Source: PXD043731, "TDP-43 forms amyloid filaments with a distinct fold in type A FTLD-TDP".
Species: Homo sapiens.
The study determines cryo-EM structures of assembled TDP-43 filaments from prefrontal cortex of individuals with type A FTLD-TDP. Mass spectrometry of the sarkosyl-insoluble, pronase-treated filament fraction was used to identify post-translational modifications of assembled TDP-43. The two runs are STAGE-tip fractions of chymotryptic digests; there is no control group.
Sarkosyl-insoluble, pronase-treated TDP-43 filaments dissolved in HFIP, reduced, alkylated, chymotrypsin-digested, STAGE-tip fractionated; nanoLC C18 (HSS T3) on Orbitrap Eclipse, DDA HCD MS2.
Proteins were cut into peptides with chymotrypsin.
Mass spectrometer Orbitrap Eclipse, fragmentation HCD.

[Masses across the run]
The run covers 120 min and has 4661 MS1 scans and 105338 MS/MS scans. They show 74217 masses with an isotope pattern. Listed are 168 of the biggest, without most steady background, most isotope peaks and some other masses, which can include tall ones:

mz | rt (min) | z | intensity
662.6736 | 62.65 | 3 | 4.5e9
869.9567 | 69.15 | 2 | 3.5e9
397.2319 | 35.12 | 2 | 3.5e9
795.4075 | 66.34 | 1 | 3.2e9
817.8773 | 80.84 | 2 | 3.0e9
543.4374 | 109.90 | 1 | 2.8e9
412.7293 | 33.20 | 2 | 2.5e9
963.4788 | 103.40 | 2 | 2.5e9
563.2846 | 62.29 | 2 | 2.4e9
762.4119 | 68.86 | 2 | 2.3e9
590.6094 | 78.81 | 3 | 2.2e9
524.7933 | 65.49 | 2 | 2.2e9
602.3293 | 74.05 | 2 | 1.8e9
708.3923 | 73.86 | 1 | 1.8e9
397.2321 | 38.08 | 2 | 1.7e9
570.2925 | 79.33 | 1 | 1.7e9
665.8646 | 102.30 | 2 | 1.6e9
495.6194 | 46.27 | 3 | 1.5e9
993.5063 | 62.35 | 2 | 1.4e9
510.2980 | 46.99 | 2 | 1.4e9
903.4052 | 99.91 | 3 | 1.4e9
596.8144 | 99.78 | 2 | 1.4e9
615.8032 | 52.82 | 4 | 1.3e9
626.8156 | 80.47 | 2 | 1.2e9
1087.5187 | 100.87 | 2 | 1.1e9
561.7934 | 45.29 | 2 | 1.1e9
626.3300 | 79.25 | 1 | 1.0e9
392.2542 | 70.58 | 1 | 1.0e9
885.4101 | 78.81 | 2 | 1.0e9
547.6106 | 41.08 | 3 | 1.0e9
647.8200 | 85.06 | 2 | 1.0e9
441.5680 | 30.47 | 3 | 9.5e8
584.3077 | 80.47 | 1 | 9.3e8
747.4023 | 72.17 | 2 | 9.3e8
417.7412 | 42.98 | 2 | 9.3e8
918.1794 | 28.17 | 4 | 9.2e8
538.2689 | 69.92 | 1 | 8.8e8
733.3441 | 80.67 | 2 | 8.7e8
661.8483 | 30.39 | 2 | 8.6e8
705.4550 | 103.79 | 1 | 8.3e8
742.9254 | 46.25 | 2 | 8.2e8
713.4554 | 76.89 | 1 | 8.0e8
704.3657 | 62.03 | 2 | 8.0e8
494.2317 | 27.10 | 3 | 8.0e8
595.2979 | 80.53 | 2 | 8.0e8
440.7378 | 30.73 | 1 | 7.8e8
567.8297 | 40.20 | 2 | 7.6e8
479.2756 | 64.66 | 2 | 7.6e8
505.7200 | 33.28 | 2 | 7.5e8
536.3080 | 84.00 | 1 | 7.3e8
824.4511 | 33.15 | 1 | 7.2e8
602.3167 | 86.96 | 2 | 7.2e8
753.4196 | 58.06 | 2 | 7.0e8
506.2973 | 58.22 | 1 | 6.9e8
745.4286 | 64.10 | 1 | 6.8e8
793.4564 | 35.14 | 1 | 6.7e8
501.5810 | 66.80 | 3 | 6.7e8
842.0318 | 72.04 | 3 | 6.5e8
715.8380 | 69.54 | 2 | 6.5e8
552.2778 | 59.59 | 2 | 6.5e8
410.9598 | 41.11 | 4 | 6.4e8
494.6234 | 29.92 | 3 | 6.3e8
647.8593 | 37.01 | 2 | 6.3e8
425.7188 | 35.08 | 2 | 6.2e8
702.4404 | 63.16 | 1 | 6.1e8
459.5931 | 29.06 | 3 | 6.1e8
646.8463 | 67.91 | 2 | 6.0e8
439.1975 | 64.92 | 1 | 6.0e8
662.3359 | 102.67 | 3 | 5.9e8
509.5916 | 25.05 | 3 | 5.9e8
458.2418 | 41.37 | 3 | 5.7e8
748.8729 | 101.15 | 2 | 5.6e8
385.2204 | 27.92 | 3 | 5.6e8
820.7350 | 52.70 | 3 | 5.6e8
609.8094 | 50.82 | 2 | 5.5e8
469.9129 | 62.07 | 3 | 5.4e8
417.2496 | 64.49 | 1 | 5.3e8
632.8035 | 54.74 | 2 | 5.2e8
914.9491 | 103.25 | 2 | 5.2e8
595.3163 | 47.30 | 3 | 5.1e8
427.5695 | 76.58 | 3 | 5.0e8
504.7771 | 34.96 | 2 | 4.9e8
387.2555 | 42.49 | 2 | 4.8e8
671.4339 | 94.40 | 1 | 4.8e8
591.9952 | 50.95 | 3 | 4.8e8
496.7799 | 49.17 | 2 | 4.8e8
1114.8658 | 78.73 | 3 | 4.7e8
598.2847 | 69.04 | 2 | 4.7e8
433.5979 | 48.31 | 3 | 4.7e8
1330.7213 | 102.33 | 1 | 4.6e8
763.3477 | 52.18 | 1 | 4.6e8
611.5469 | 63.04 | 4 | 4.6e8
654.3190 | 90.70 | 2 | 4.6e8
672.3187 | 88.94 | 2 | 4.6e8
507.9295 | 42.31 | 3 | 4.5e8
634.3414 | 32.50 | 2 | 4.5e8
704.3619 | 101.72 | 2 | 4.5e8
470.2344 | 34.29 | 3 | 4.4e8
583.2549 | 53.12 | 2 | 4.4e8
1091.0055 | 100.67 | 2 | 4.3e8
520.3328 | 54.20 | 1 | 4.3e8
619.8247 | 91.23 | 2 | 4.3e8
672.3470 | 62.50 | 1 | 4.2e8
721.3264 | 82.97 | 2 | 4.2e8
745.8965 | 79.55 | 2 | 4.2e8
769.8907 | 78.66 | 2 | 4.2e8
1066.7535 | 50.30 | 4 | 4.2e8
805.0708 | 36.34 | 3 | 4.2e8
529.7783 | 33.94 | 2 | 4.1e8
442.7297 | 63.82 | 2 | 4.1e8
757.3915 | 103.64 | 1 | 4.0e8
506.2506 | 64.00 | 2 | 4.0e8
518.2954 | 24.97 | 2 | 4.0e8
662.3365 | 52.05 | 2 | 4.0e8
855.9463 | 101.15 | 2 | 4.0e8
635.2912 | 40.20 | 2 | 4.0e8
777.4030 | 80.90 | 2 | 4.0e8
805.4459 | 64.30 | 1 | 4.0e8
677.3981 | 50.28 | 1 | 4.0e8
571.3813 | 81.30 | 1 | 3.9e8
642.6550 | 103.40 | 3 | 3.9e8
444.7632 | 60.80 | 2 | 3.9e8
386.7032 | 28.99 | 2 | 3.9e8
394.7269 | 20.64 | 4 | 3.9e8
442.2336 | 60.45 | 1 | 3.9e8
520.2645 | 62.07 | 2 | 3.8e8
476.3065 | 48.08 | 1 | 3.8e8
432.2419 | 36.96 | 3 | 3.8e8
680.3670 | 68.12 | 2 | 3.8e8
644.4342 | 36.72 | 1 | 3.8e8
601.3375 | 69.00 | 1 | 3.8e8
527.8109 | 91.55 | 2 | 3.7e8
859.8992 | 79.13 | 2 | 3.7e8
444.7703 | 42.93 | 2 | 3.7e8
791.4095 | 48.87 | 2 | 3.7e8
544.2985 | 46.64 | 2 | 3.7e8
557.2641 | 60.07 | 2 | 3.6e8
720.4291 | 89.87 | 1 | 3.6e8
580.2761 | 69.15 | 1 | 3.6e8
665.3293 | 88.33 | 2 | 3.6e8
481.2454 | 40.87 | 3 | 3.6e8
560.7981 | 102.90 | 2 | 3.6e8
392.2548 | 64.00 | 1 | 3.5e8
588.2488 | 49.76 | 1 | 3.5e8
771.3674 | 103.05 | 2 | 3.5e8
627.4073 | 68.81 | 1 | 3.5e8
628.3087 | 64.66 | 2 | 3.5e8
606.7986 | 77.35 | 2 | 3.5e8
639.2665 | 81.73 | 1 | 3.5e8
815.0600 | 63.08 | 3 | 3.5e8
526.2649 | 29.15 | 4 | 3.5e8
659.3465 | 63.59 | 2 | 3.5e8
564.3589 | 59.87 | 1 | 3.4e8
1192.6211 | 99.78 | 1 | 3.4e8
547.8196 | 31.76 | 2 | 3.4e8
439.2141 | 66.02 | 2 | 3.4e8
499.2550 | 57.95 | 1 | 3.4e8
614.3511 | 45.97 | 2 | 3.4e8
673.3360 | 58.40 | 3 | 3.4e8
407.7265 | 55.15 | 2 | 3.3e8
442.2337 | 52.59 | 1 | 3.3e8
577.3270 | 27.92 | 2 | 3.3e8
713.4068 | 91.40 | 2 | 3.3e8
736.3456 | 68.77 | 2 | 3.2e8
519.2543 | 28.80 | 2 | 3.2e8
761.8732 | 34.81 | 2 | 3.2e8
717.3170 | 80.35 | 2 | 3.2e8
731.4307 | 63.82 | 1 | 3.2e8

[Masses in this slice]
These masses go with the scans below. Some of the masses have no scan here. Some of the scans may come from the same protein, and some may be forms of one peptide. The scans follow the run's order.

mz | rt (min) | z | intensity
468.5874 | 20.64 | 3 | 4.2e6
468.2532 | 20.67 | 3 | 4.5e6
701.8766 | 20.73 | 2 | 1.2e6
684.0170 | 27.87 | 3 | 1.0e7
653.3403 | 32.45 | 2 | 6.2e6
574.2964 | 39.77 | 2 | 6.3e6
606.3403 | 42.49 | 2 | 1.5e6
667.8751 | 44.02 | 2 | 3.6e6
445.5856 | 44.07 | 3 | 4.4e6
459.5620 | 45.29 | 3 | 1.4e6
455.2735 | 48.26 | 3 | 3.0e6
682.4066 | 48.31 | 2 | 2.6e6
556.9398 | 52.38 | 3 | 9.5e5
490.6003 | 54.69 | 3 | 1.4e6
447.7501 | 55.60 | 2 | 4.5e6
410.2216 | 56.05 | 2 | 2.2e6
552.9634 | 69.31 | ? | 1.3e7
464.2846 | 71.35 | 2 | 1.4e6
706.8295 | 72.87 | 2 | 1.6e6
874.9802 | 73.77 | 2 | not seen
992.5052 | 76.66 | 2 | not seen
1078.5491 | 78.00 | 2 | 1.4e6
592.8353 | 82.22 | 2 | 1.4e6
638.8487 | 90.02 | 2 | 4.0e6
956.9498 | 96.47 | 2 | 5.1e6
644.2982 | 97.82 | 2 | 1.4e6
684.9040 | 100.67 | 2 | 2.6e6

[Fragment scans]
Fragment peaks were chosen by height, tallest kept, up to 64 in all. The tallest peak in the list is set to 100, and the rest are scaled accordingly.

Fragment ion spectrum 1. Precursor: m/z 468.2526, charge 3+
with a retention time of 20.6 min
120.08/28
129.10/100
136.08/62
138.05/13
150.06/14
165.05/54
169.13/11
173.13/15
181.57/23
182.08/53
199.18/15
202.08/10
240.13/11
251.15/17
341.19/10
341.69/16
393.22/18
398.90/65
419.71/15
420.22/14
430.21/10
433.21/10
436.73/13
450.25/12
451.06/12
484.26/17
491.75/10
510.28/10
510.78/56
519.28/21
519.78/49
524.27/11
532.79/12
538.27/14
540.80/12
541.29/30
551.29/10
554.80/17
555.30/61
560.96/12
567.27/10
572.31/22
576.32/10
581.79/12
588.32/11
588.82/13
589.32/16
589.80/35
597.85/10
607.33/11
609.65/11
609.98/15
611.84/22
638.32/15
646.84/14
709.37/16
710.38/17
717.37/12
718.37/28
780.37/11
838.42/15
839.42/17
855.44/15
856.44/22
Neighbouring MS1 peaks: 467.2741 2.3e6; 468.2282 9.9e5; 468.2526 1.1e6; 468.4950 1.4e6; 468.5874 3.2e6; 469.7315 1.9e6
Peptide call: SLRSQHEKAALY (near certain, 99%)
Protein: Cell division cycle protein 23 homolog (CDC23, Q9UJX2)
What each peak is: immonium Y (136.08), a2 (173.13), y1 (182.08), b7^2+ (419.71), b9-H2O^2+ (510.28), b9^2+ (519.28), b10^2+ (554.80), b5 (572.31), b6 (709.37), b7 (838.42)

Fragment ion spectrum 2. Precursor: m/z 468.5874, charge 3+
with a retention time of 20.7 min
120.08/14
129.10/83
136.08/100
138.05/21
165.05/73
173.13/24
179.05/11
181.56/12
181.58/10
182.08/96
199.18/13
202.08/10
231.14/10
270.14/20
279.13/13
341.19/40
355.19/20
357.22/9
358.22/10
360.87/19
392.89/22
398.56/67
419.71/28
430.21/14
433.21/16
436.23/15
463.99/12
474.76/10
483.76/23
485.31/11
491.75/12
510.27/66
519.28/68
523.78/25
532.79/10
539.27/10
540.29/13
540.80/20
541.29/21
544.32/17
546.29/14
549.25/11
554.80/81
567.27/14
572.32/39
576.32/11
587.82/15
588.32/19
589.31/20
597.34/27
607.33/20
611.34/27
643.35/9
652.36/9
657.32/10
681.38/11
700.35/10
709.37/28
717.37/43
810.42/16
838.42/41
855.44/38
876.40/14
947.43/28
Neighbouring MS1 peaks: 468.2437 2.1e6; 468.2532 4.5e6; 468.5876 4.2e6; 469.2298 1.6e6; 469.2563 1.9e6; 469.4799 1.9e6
Peptide call: SLRSQHEKAALY selected as M+1 (near certain, 99%)
Protein: Cell division cycle protein 23 homolog (CDC23, Q9UJX2)
What each peak is: immonium Y (136.08), a2 (173.13), y1 (182.08), b6^2+ (355.19), b3 (357.22), b7^2+ (419.71), b8-H2O^2+ (474.76), b8^2+ (483.76), b9-H2O^2+ (510.27), b9^2+ (519.28), y9^2+ (523.78), a5 (544.32), b10-NH3^2+ (546.29), b10^2+ (554.80), b5 (572.32), b11^2+ (611.34), a6 (681.38), b6 (709.37), a7 (810.42), b7 (838.42)

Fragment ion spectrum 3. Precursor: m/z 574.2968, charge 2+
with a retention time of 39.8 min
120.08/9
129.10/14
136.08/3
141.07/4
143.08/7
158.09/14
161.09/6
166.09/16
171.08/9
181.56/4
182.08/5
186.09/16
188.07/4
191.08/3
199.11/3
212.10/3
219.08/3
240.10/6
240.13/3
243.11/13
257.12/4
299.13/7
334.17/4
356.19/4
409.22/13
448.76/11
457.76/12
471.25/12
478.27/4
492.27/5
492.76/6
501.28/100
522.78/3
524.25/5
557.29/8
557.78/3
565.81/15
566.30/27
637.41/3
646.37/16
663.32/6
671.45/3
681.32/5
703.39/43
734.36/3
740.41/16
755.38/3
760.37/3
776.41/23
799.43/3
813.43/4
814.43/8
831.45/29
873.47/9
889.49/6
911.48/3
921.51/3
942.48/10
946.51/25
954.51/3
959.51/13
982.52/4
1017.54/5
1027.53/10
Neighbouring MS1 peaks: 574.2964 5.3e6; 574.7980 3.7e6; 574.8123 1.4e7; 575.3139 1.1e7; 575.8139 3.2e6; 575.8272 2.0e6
Peptide call: STQQGPRVGAF (near certain, 99%)
Protein: Rab3 GTPase-activating protein non-catalytic subunit (RAB3GAP2, Q9H2M9)
What each peak is: immonium F (120.08), a2 (161.09), y1 (166.09), b2-H2O (171.08), b3-H2O (299.13), y6 (646.37), y7 (703.39), b7 (755.38), y8-NH3 (814.43), y8 (831.45), b9 (911.48), y9-NH3 (942.48), a10 (954.51), y9 (959.51), b10 (982.52)

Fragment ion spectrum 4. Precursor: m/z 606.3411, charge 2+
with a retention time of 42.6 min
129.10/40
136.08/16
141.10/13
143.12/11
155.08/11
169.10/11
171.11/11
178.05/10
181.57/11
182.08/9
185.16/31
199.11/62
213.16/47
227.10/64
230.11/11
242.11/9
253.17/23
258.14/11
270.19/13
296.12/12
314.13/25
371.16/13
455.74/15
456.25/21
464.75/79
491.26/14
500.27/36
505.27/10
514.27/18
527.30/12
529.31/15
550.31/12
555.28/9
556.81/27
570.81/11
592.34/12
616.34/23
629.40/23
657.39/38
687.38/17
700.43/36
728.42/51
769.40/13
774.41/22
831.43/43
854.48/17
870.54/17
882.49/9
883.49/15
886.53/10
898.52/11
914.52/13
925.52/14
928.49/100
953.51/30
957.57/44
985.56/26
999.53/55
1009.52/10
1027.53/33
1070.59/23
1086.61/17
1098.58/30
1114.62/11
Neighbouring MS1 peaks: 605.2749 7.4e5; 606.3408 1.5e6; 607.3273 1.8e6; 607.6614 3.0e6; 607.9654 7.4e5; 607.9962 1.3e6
Peptide call: LVAPGSASGPSRL (near certain, 99%)
Protein: WD repeat-containing protein 81 (WDR81, Q562E7)
What each peak is: a2 (185.16), b2 (213.16), internal PGS (242.11), y2-H2O (270.19), y10-H2O^2+ (455.74), y10^2+ (464.75), y11-H2O^2+ (491.26), y11^2+ (500.27), y5 (529.31), y6 (616.34), y7 (687.38), y8 (774.41), y9 (831.43), y10 (928.49), y11 (999.53), y12 (1098.58)

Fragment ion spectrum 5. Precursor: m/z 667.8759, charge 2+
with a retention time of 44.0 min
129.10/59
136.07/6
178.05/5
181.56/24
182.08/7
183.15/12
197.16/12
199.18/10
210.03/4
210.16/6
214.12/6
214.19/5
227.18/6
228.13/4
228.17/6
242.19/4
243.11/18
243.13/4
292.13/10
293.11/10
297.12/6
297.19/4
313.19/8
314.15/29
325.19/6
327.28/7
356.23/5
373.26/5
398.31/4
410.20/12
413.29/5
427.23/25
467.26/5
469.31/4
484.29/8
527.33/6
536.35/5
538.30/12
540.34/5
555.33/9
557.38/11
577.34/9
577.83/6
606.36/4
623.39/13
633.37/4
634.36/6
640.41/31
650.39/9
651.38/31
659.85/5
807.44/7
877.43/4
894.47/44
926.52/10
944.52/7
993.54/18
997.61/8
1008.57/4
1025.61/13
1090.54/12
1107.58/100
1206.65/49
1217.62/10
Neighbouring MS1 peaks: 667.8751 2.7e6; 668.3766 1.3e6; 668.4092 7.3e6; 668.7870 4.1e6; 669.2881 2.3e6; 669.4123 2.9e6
Peptide call: KVNVSERLVQY (near certain, 99%)
Protein: Amine oxidase [flavin-containing] A (MAOA, P21397)
What each peak is: immonium Y (136.07), y1 (182.08), b2-H2O (210.16), b2 (228.17), y2-H2O (292.13), y2-NH3 (293.11), internal VNV (313.19), b3-NH3 (325.19), b10^2+ (577.34), y6 (807.44), y7-NH3 (877.43), y7 (894.47), y8 (993.54), a9 (997.61), b9-NH3 (1008.57), b9 (1025.61), y9 (1107.58), y10 (1206.65)

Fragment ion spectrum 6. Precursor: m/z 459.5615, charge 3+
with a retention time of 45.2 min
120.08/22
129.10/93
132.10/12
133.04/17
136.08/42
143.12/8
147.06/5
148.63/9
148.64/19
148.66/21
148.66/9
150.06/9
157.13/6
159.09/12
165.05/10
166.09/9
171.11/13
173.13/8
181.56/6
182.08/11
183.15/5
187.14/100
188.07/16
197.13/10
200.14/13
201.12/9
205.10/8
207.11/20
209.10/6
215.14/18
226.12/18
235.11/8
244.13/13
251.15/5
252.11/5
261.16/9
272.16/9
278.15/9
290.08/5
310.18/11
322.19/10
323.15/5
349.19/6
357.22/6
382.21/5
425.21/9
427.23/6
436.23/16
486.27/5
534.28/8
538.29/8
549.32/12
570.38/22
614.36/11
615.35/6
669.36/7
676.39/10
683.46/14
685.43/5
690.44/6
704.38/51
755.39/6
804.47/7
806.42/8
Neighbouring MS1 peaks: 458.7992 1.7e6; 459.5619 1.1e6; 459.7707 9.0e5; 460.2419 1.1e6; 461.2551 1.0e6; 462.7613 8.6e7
Peptide call: LAHNLC[Carbamidomethyl]EIDKY selected as M+1 (very likely, 90%)
Protein: Cell division cycle protein 23 homolog (CDC23, Q9UJX2)
What each peak is: immonium C(cam) (133.04), immonium Y (136.08), a2 (157.13), y1 (182.08), y2 (310.18), b3 (322.19), y3 (425.21), b4 (436.23), y4 (538.29), b5 (549.32)

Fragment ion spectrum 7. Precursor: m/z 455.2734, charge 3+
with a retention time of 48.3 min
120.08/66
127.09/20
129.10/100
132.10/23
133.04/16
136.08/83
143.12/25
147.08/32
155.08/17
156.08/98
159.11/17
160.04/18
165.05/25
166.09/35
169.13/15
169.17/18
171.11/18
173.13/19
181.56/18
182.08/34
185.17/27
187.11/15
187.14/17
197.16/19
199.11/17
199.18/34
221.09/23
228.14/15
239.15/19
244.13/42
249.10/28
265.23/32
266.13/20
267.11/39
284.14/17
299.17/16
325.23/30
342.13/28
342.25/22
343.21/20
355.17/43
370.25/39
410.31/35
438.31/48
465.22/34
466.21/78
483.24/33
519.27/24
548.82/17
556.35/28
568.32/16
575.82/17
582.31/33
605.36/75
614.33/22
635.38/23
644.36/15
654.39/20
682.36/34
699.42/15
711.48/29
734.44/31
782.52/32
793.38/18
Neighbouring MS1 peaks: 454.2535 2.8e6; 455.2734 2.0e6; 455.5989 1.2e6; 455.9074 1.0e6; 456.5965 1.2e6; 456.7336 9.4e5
Peptide call: LLKVVSAAVQAQH (near certain, 99%)
Protein: Rab3 GTPase-activating protein non-catalytic subunit (RAB3GAP2, Q9H2M9)
What each peak is: y1 (156.08), b3-H2O^2+ (169.13), a2 (199.18), y2-H2O (266.13), y2-NH3 (267.11), y2 (284.14), internal AVQ (299.17), y3 (355.17), y4-H2O (465.22), y4-NH3 (466.21), y4 (483.24), y5 (582.31), b7 (711.48), b8 (782.52)

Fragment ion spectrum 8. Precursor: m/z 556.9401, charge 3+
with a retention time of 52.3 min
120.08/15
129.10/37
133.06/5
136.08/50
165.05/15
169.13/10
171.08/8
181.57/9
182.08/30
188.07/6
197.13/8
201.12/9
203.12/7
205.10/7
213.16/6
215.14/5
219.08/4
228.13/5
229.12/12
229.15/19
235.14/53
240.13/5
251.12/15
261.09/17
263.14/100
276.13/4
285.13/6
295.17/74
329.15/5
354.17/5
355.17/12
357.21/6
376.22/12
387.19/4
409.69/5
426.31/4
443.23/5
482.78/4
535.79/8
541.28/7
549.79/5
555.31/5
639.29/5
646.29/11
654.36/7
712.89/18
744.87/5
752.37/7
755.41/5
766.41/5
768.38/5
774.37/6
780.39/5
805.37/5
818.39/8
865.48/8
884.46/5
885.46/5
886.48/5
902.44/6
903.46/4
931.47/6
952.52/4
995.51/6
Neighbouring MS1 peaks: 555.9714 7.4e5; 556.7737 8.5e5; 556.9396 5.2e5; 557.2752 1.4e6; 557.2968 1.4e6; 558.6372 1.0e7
Peptide call: KDC[Carbamidomethyl]EIKQPVFGANY (very likely, 90%)
Protein: WW domain-binding protein 2 (WBP2, Q969T9)
What each peak is: immonium F (120.08), immonium Y (136.08), y1 (182.08), b9-NH3^2+ (541.28), b9^2+ (549.79), b5 (646.29), b6 (774.37), b7 (902.44)

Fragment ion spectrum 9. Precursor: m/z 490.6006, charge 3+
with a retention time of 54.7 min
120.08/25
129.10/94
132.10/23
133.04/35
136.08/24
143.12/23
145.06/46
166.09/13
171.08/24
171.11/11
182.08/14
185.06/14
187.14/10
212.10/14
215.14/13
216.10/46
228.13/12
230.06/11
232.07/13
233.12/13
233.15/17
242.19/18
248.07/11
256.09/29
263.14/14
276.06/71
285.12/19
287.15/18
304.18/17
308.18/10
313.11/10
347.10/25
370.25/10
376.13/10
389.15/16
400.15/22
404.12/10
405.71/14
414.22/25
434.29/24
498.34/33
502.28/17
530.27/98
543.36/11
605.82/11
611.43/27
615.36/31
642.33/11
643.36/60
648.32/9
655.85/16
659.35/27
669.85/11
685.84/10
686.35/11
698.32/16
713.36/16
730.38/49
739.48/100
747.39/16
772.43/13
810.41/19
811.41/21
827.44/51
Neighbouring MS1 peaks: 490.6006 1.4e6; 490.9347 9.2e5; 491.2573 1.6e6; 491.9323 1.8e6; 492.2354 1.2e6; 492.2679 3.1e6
Peptide call: FRPELPAERNQL (near certain, 99%)
Protein: Amine oxidase [flavin-containing] A (MAOA, P21397)
What each peak is: immonium F (120.08), y1 (132.10), b2-NH3 (287.15), b2 (304.18), y7-NH3^2+ (405.71), y7^2+ (414.22), a4 (502.28), b4 (530.27), b10^2+ (605.82), a5 (615.36), y5-NH3 (642.33), b5 (643.36), y5 (659.35), b11^2+ (669.85), y6-NH3 (713.36), y6 (730.38), y7-NH3 (810.41), y7 (827.44)

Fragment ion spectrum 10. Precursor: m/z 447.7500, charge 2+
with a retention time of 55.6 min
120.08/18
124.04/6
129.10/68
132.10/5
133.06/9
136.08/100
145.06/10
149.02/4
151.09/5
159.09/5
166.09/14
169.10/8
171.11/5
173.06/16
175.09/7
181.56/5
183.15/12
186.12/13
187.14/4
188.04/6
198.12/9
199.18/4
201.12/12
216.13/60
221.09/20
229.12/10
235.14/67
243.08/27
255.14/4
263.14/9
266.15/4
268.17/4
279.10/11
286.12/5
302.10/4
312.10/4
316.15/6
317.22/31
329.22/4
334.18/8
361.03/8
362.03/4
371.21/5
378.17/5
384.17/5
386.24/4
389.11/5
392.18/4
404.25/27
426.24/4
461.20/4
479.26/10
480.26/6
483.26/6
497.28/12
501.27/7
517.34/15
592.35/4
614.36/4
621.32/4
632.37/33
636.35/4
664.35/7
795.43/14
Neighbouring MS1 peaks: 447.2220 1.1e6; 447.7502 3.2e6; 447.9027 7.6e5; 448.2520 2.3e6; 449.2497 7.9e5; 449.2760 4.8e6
Peptide call: VYDLSKGL (near certain, 98%)
Protein: Desumoylating isopeptidase 1 (DESI1, Q6ICB0)
What each peak is: y1 (132.10), immonium Y (136.08), y2-H2O (171.11), a2 (235.14), b2 (263.14), internal DLS (316.15), y3 (317.22), internal LSK (329.22), b3 (378.17), y4-H2O (386.24), internal YDL (392.18), y4 (404.25), y5 (517.34), y6-H2O (614.36), y6 (632.37), y7 (795.43)

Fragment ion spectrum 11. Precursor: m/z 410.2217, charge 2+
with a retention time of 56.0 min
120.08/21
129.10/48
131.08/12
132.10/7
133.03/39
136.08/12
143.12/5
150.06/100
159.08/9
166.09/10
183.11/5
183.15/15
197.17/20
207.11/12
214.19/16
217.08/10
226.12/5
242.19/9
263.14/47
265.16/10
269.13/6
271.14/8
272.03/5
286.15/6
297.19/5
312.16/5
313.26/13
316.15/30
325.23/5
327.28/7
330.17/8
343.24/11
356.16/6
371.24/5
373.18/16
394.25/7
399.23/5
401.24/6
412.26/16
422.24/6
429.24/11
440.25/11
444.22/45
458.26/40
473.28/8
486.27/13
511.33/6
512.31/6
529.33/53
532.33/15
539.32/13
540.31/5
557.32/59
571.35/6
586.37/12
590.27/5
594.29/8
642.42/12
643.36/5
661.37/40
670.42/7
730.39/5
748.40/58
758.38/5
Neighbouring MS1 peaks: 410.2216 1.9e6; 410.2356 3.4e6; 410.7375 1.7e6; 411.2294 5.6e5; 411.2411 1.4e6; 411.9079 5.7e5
Peptide call: ASERLPF (near certain, 99%)
Protein: Rab3 GTPase-activating protein non-catalytic subunit (RAB3GAP2, Q9H2M9)
What each peak is: immonium F (120.08), a2 (131.08), b2 (159.08), y1 (166.09), y2 (263.14), internal SER (373.18), b4 (444.22), internal SERL (486.27), y4 (532.33), y5-H2O (643.36), y5 (661.37), y6-H2O (730.39), y6 (748.40)

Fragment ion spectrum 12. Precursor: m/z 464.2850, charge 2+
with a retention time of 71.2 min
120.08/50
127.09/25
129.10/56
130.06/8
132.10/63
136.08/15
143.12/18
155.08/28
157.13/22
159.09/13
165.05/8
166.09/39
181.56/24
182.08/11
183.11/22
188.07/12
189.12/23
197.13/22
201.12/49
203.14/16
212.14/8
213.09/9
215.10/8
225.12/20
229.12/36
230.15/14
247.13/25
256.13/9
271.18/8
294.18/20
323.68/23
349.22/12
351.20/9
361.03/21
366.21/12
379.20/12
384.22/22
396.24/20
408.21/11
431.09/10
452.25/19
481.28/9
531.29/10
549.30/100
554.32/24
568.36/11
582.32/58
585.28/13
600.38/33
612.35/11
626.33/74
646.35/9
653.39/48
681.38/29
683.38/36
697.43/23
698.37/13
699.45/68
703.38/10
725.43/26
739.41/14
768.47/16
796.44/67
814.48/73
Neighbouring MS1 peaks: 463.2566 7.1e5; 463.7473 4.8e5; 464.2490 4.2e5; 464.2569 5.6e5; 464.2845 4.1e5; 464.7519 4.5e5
Peptide call: LDVARGIAI (very likely, 90%) or LDRLNALL (long shot, 10%)
Protein: Rab3 GTPase-activating protein non-catalytic subunit (RAB3GAP2, Q9H2M9)
What each peak is, assuming the first: y1 (132.10), a2 (201.12), y2 (203.14), b2 (229.12), y6 (600.38), b6 (612.35), a7 (697.43), y7 (699.45), b7 (725.43), y8 (814.48)

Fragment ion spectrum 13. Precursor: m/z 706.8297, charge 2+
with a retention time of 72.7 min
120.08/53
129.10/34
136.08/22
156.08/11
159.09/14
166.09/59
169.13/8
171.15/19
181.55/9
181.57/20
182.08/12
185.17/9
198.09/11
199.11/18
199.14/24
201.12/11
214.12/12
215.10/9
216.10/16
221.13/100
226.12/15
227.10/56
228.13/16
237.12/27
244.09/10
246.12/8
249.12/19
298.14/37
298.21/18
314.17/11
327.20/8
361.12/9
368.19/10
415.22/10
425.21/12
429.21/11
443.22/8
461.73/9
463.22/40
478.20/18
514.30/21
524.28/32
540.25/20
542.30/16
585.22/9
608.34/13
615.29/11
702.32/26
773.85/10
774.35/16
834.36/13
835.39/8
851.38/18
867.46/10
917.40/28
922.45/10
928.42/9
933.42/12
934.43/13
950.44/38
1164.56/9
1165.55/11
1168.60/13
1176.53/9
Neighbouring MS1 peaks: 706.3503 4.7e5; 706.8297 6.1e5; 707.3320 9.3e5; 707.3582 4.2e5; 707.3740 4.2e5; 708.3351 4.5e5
Peptide call: TFNDMKNVPEAF (near certain, 99%)
Protein: WW domain-binding protein 2 (WBP2, Q969T9)
What each peak is: immonium F (120.08), y1 (166.09), a2 (221.13), y2 (237.12), b2 (249.12), internal PEA (298.14), internal NDM (361.12), y4 (463.22), b4 (478.20), b11-H2O^2+ (615.29), b7-NH3 (834.36), b7 (851.38), a8 (922.45), b8-NH3 (933.42), b8-NH3 M+1 (934.43), b8 (950.44), y10 (1164.56), b10 (1176.53)

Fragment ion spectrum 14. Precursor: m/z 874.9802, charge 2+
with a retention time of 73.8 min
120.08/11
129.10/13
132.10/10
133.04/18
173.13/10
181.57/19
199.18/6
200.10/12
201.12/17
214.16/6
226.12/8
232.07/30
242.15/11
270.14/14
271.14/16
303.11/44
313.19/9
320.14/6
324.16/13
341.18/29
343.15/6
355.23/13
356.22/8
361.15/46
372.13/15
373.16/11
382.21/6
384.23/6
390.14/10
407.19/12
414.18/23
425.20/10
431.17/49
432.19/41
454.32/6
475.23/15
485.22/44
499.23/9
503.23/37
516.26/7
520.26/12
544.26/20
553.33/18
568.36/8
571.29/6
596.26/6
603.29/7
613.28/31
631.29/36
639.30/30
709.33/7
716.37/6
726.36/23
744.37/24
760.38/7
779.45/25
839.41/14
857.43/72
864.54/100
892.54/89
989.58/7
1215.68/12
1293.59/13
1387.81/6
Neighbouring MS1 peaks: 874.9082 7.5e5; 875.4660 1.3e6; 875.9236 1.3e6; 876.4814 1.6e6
Peptide call: ILARNPNLPPETVDSL (very likely, 90%)
Protein: Apolipoprotein D (APOD, P05090)
What each peak is: y1 (132.10), a2 (199.18), y2-H2O (201.12), internal PPE (324.16), internal PPET (425.20), b4 (454.32), y5-H2O (516.26), b5 (568.36), internal PPETVD (639.30), y7 (760.38), b7 (779.45), y8-H2O (839.41), y8 (857.43), a8 (864.54), b8 (892.54), b9 (989.58), b11 (1215.68)

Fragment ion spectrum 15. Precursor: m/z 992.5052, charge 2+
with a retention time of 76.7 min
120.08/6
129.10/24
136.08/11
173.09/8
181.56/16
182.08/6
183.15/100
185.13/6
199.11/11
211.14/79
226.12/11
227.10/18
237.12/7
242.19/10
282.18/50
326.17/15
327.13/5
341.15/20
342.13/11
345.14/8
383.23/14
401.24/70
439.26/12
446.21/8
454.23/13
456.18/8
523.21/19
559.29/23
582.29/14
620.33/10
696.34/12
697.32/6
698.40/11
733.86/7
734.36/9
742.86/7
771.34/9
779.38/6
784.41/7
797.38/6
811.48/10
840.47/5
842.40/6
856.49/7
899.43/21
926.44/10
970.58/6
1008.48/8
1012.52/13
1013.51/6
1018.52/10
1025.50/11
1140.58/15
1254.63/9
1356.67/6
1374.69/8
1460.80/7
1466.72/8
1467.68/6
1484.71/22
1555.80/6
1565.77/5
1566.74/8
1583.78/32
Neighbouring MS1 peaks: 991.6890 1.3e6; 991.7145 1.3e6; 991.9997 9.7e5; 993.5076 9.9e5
Peptide call: LKAMDPQDLQNTEVPIAT (near certain, 99%)
Protein: Rab3 GTPase-activating protein non-catalytic subunit (RAB3GAP2, Q9H2M9)
What each peak is: y2-H2O (173.09), b2 (242.19), internal PIA (282.18), internal EVP (326.17), internal NTE-H2O (327.13), internal DPQ (341.15), internal NTE (345.14), y4-H2O (383.23), y4 (401.24), internal EVPI (439.26), internal KAMD (446.21), internal PQDL (454.23), internal DPQD (456.18), b5 (559.29), internal PQDLQ (582.29), internal PQDLQN (696.34), b13-H2O^2+ (733.86), b13-NH3^2+ (734.36), b13^2+ (742.86), b7 (784.41), b8 (899.43), b9 (1012.52), b10 (1140.58), b11 (1254.63), b13-H2O (1466.72), b13-NH3 (1467.68), b13 (1484.71), b14-H2O (1565.77), b14-NH3 (1566.74), b14 (1583.78)

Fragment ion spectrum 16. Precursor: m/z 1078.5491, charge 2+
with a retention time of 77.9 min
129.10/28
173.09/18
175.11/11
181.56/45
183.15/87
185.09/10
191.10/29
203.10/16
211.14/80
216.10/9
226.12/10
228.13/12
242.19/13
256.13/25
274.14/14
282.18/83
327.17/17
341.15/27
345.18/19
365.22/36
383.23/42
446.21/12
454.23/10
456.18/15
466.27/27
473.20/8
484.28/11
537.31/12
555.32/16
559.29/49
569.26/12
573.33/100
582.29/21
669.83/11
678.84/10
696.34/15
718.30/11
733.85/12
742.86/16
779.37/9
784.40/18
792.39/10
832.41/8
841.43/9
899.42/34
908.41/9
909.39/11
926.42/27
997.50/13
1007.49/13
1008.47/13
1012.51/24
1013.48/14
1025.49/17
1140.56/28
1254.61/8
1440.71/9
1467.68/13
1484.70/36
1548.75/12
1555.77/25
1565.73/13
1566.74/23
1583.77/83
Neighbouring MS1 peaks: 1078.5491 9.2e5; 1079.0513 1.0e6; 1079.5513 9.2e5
Relative to scan 15, this peptide measures about 172.09 Da heavier. Recurring here: that scan's b7, b8, b9, b10, b11, b13, b13^2+ and b14. Shifted by that mass: scan 15's y4 to 573.33 (y6 here).
Peptide call: LKAMDPQDLQNTEVPIATTA (near certain, 99%)
Protein: Rab3 GTPase-activating protein non-catalytic subunit (RAB3GAP2, Q9H2M9)
What each peak is: y2-H2O (173.09), internal TT-CO (175.11), internal PI-CO (183.15), internal TT-H2O (185.09), y2 (191.10), internal TT (203.10), internal PI (211.14), internal NT (216.10), internal PQ (226.12), b2 (242.19), y3-H2O (274.14), internal PIA (282.18), internal DPQ (341.15), y4-H2O (345.18), internal PIAT (383.23), internal PQDL (454.23), internal QNTE (473.20), internal PIATT (484.28), y6-H2O (555.32), b5 (559.29), y6 (573.33), internal PQDLQ (582.29), b12-NH3^2+ (669.83), b13-H2O^2+ (733.85), b13^2+ (742.86), b7 (784.40), b14^2+ (792.39), b15-NH3^2+ (832.41), b8 (899.42), b9 (1012.51), y19-NH3^2+ (1013.48), b10 (1140.56), b11 (1254.61), b13-NH3 (1467.68), b13 (1484.70), a14 (1555.77), b14-NH3 (1566.74), b14 (1583.77)

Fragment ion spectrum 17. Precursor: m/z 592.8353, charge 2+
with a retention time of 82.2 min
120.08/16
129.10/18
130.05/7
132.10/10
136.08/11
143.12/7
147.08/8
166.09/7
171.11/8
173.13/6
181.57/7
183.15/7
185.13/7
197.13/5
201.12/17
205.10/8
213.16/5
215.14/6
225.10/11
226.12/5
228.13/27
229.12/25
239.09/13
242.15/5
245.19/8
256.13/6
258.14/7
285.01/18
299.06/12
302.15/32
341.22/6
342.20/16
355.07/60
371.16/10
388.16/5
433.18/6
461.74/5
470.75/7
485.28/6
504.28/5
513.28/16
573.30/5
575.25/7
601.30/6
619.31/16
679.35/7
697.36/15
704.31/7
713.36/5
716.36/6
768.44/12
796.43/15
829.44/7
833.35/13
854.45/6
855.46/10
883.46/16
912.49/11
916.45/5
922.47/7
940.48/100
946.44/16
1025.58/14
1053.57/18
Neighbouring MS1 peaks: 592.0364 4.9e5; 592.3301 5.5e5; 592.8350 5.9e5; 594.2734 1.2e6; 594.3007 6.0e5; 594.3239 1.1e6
Peptide call: ERNLPSVSGLL (near certain, 99%)
Protein: Amine oxidase [flavin-containing] A (MAOA, P21397)
What each peak is: y1 (132.10), y2 (245.19), internal SGL (258.14), b9-H2O^2+ (461.74), b9^2+ (470.75), a4 (485.28), b4 (513.28), b6-H2O (679.35), b6 (697.36), a7 (768.44), b7 (796.43), b8 (883.46), a9 (912.49), b9-H2O (922.47), b9 (940.48), a10 (1025.58), b10 (1053.57)
Likely also present: KDLFDPIIEDRHGGY (3+, m/z 592.30): y4 (433.18), b4 (504.28), b5 (619.31), y6 (704.31), b6 (716.36), b7 (829.44), y7 (833.35), y8 (946.44)

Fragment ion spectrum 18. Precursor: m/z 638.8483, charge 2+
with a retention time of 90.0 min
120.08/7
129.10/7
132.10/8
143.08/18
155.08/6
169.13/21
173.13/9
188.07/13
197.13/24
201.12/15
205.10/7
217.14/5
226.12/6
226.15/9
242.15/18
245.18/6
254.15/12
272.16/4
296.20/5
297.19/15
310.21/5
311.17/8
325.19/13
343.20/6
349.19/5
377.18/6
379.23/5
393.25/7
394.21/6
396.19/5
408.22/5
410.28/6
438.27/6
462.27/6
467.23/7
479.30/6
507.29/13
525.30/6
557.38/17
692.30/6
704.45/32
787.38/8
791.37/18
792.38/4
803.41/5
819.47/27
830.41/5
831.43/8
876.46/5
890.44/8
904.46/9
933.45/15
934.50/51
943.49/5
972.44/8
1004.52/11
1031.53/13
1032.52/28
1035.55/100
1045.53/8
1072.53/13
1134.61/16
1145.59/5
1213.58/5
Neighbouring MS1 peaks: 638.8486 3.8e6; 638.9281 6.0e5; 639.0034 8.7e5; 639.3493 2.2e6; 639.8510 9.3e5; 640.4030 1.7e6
Peptide call: AAVTDDFGRVIL (near certain, 99%)
Protein: Rab3 GTPase-activating protein non-catalytic subunit (RAB3GAP2, Q9H2M9)
What each peak is: immonium F (120.08), y1 (132.10), b2 (143.08), internal VT-CO (173.13), internal VT (201.12), b3 (242.15), y2 (245.18), internal AVT-H2O (254.15), internal AVT (272.16), b4-H2O (325.19), b4 (343.20), b9^2+ (467.23), y5 (557.38), y6 (704.45), y7 (819.47), b9 (933.45), y8 (934.50), a10 (1004.52), b10 (1032.52), y9 (1035.55), y10 (1134.61), b11 (1145.59)
Likely also present: SGSDVIRDLEW (2+, m/z 638.81): y1 (205.10), y6 (831.43), b9 (943.49), y8 (1045.53), b10 (1072.53)

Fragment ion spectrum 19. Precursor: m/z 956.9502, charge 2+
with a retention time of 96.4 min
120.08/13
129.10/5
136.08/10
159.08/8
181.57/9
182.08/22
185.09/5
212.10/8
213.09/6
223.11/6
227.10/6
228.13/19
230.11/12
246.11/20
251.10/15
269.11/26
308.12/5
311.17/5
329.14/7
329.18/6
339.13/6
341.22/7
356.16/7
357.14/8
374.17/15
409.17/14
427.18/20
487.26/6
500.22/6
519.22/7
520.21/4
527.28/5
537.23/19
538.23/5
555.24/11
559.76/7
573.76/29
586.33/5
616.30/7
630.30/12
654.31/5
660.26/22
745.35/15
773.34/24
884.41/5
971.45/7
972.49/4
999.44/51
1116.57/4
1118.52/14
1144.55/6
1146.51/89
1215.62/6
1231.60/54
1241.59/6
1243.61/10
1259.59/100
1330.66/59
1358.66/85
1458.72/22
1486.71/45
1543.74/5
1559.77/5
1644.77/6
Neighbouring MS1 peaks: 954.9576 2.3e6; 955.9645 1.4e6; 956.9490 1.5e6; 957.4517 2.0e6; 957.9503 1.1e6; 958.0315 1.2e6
Peptide call: DGDTDRLPEFIVQTGSY (near certain, 99%)
Protein: Retrotransposon Gag-like protein 8C (RTL8C, A6ZKI3)
What each peak is: immonium F (120.08), immonium Y (136.08), internal TG (159.08), y1 (182.08), internal QT-H2O (212.10), internal PE (227.10), internal VQ (228.13), internal QT (230.11), internal TGS (246.11), y2-H2O (251.10), y2 (269.11), y3-H2O (308.12), internal VQT-H2O (311.17), internal VQT (329.18), internal IVQ (341.22), internal PEF (374.17), y4-H2O (409.17), y4 (427.18), internal LPEF (487.26), b9^2+ (500.22), y5-H2O (537.23), y5 (555.24), b10^2+ (573.76), internal PEFIV (586.33), b11^2+ (630.30), y6 (654.31), b6 (660.26), a7 (745.35), b7 (773.34), a9 (971.45), b9 (999.44), a10 (1118.52), b10 (1146.51), a11 (1231.60), b11-H2O (1241.59), b11 (1259.59), a12 (1330.66), b12 (1358.66), a13 (1458.72), b13 (1486.71)

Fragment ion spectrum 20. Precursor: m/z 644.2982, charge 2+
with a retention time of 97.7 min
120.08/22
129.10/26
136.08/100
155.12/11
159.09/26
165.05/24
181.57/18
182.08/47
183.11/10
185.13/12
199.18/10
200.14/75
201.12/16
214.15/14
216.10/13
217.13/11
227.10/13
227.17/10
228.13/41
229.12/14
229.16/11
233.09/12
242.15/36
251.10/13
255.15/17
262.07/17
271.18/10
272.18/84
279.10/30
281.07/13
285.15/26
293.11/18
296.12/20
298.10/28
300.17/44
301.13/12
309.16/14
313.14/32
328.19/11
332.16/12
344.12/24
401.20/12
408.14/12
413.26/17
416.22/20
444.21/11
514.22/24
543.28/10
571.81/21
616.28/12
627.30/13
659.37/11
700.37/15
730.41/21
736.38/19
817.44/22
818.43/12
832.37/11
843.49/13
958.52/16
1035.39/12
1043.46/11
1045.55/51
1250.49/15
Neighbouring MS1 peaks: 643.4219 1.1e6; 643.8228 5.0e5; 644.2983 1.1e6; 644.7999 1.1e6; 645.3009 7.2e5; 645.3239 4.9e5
Peptide call: WILATDYENY (near certain, 99%)
Protein: Apolipoprotein D (APOD, P05090)
What each peak is: immonium Y (136.08), immonium W (159.09), y1 (182.08), a2 (272.18), y2-NH3 (279.10), y2 (296.12), b2 (300.17), internal LATD (401.20), y3-NH3 (408.14), b3 (413.26), b6 (700.37)

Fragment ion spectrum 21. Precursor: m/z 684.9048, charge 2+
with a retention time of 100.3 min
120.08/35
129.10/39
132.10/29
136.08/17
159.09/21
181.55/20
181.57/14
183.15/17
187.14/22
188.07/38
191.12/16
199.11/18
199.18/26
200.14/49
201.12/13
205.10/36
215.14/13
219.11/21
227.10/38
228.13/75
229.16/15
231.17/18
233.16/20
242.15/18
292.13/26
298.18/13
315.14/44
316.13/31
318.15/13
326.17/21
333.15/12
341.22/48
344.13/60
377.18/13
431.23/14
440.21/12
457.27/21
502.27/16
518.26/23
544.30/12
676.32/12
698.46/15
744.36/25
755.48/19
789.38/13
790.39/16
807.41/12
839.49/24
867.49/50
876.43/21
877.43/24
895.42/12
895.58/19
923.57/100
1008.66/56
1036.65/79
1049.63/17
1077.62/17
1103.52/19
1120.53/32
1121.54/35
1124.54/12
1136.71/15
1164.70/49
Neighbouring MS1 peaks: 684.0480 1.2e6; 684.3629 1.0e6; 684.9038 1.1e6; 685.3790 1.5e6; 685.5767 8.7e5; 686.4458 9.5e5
Peptide call: LITRLTGPALQW (very likely, 90%)
Protein: Retrotransposon Gag-like protein 8C (RTL8C, A6ZKI3) (or a close relative)
What each peak is: immonium W (159.09), a2 (199.18), y1 (205.10), y2-H2O (315.14), y2-NH3 (316.13), y2 (333.15), b6-NH3^2+ (341.22), b6 (698.46), b7 (755.48), y8-H2O (867.49), b9 (923.57), a10 (1008.66), b10 (1036.65), b11 (1164.70)

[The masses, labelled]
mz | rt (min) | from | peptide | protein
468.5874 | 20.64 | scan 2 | SLRSQHEKAALY selected as M+1 | CDC23
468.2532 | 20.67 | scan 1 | SLRSQHEKAALY | CDC23
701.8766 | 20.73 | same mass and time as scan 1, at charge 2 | SLRSQHEKAALY | CDC23
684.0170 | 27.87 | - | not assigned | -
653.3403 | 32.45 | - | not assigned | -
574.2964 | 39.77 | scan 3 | STQQGPRVGAF | RAB3GAP2
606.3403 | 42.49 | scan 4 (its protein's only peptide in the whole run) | LVAPGSASGPSRL | WDR81 (rests on one peptide)
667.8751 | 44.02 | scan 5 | KVNVSERLVQY | MAOA
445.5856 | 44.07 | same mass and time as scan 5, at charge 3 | KVNVSERLVQY | MAOA
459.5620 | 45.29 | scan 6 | LAHNLC[Carbamidomethyl]EIDKY selected as M+1 | CDC23
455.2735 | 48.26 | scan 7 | LLKVVSAAVQAQH | RAB3GAP2
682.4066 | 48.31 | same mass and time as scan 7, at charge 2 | LLKVVSAAVQAQH | RAB3GAP2
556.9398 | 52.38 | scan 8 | KDC[Carbamidomethyl]EIKQPVFGANY | WBP2
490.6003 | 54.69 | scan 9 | FRPELPAERNQL | MAOA
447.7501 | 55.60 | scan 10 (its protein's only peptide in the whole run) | VYDLSKGL | DESI1 (rests on one peptide)
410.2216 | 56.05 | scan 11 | ASERLPF | RAB3GAP2
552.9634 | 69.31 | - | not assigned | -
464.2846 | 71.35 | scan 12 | LDVARGIAI | RAB3GAP2
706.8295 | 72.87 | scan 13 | TFNDMKNVPEAF | WBP2
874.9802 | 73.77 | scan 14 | ILARNPNLPPETVDSL | APOD
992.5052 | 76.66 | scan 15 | LKAMDPQDLQNTEVPIAT | RAB3GAP2
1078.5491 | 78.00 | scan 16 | LKAMDPQDLQNTEVPIATTA | RAB3GAP2
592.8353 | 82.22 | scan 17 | ERNLPSVSGLL | MAOA
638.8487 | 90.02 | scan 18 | AAVTDDFGRVIL | RAB3GAP2
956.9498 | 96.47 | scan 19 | DGDTDRLPEFIVQTGSY | RTL8C
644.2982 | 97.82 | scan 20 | WILATDYENY | APOD
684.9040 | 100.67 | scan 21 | LITRLTGPALQW | RTL8C (or a close relative)

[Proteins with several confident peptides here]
- Scans 1, 2 and 6: 2 peptides of Cell division cycle protein 23 homolog (CDC23, Q9UJX2). These scans cover residues 319-329 and 342-353 of its 597 residues.
- Scans 3, 7, 11, 12, 15, 16 and 18: 7 peptides of Rab3 GTPase-activating protein non-catalytic subunit (RAB3GAP2, Q9H2M9). These scans cover residues 399-419, 479-489, 600-606, 1217-1229 and 1339-1358 of its 1393 residues.
- Scans 5, 9 and 17: 3 peptides of Amine oxidase [flavin-containing] A (MAOA, P21397). These scans cover residues 90-100, 283-294 and 492-502 of its 527 residues.
- Scans 8 and 13: 2 peptides of WW domain-binding protein 2 (WBP2, Q969T9). These scans cover residues 31-42 and 78-91 of its 261 residues.
- Scans 14 and 20: 2 peptides of Apolipoprotein D (APOD, P05090). These scans cover residues 119-128 and 148-163 of its 189 residues.
- Scans 19 and 21: 2 peptides of Retrotransposon Gag-like protein 8C (RTL8C, A6ZKI3). These scans cover residues 34-50 and 68-79 of its 113 residues. 1 of the peptides could also come from a close relative.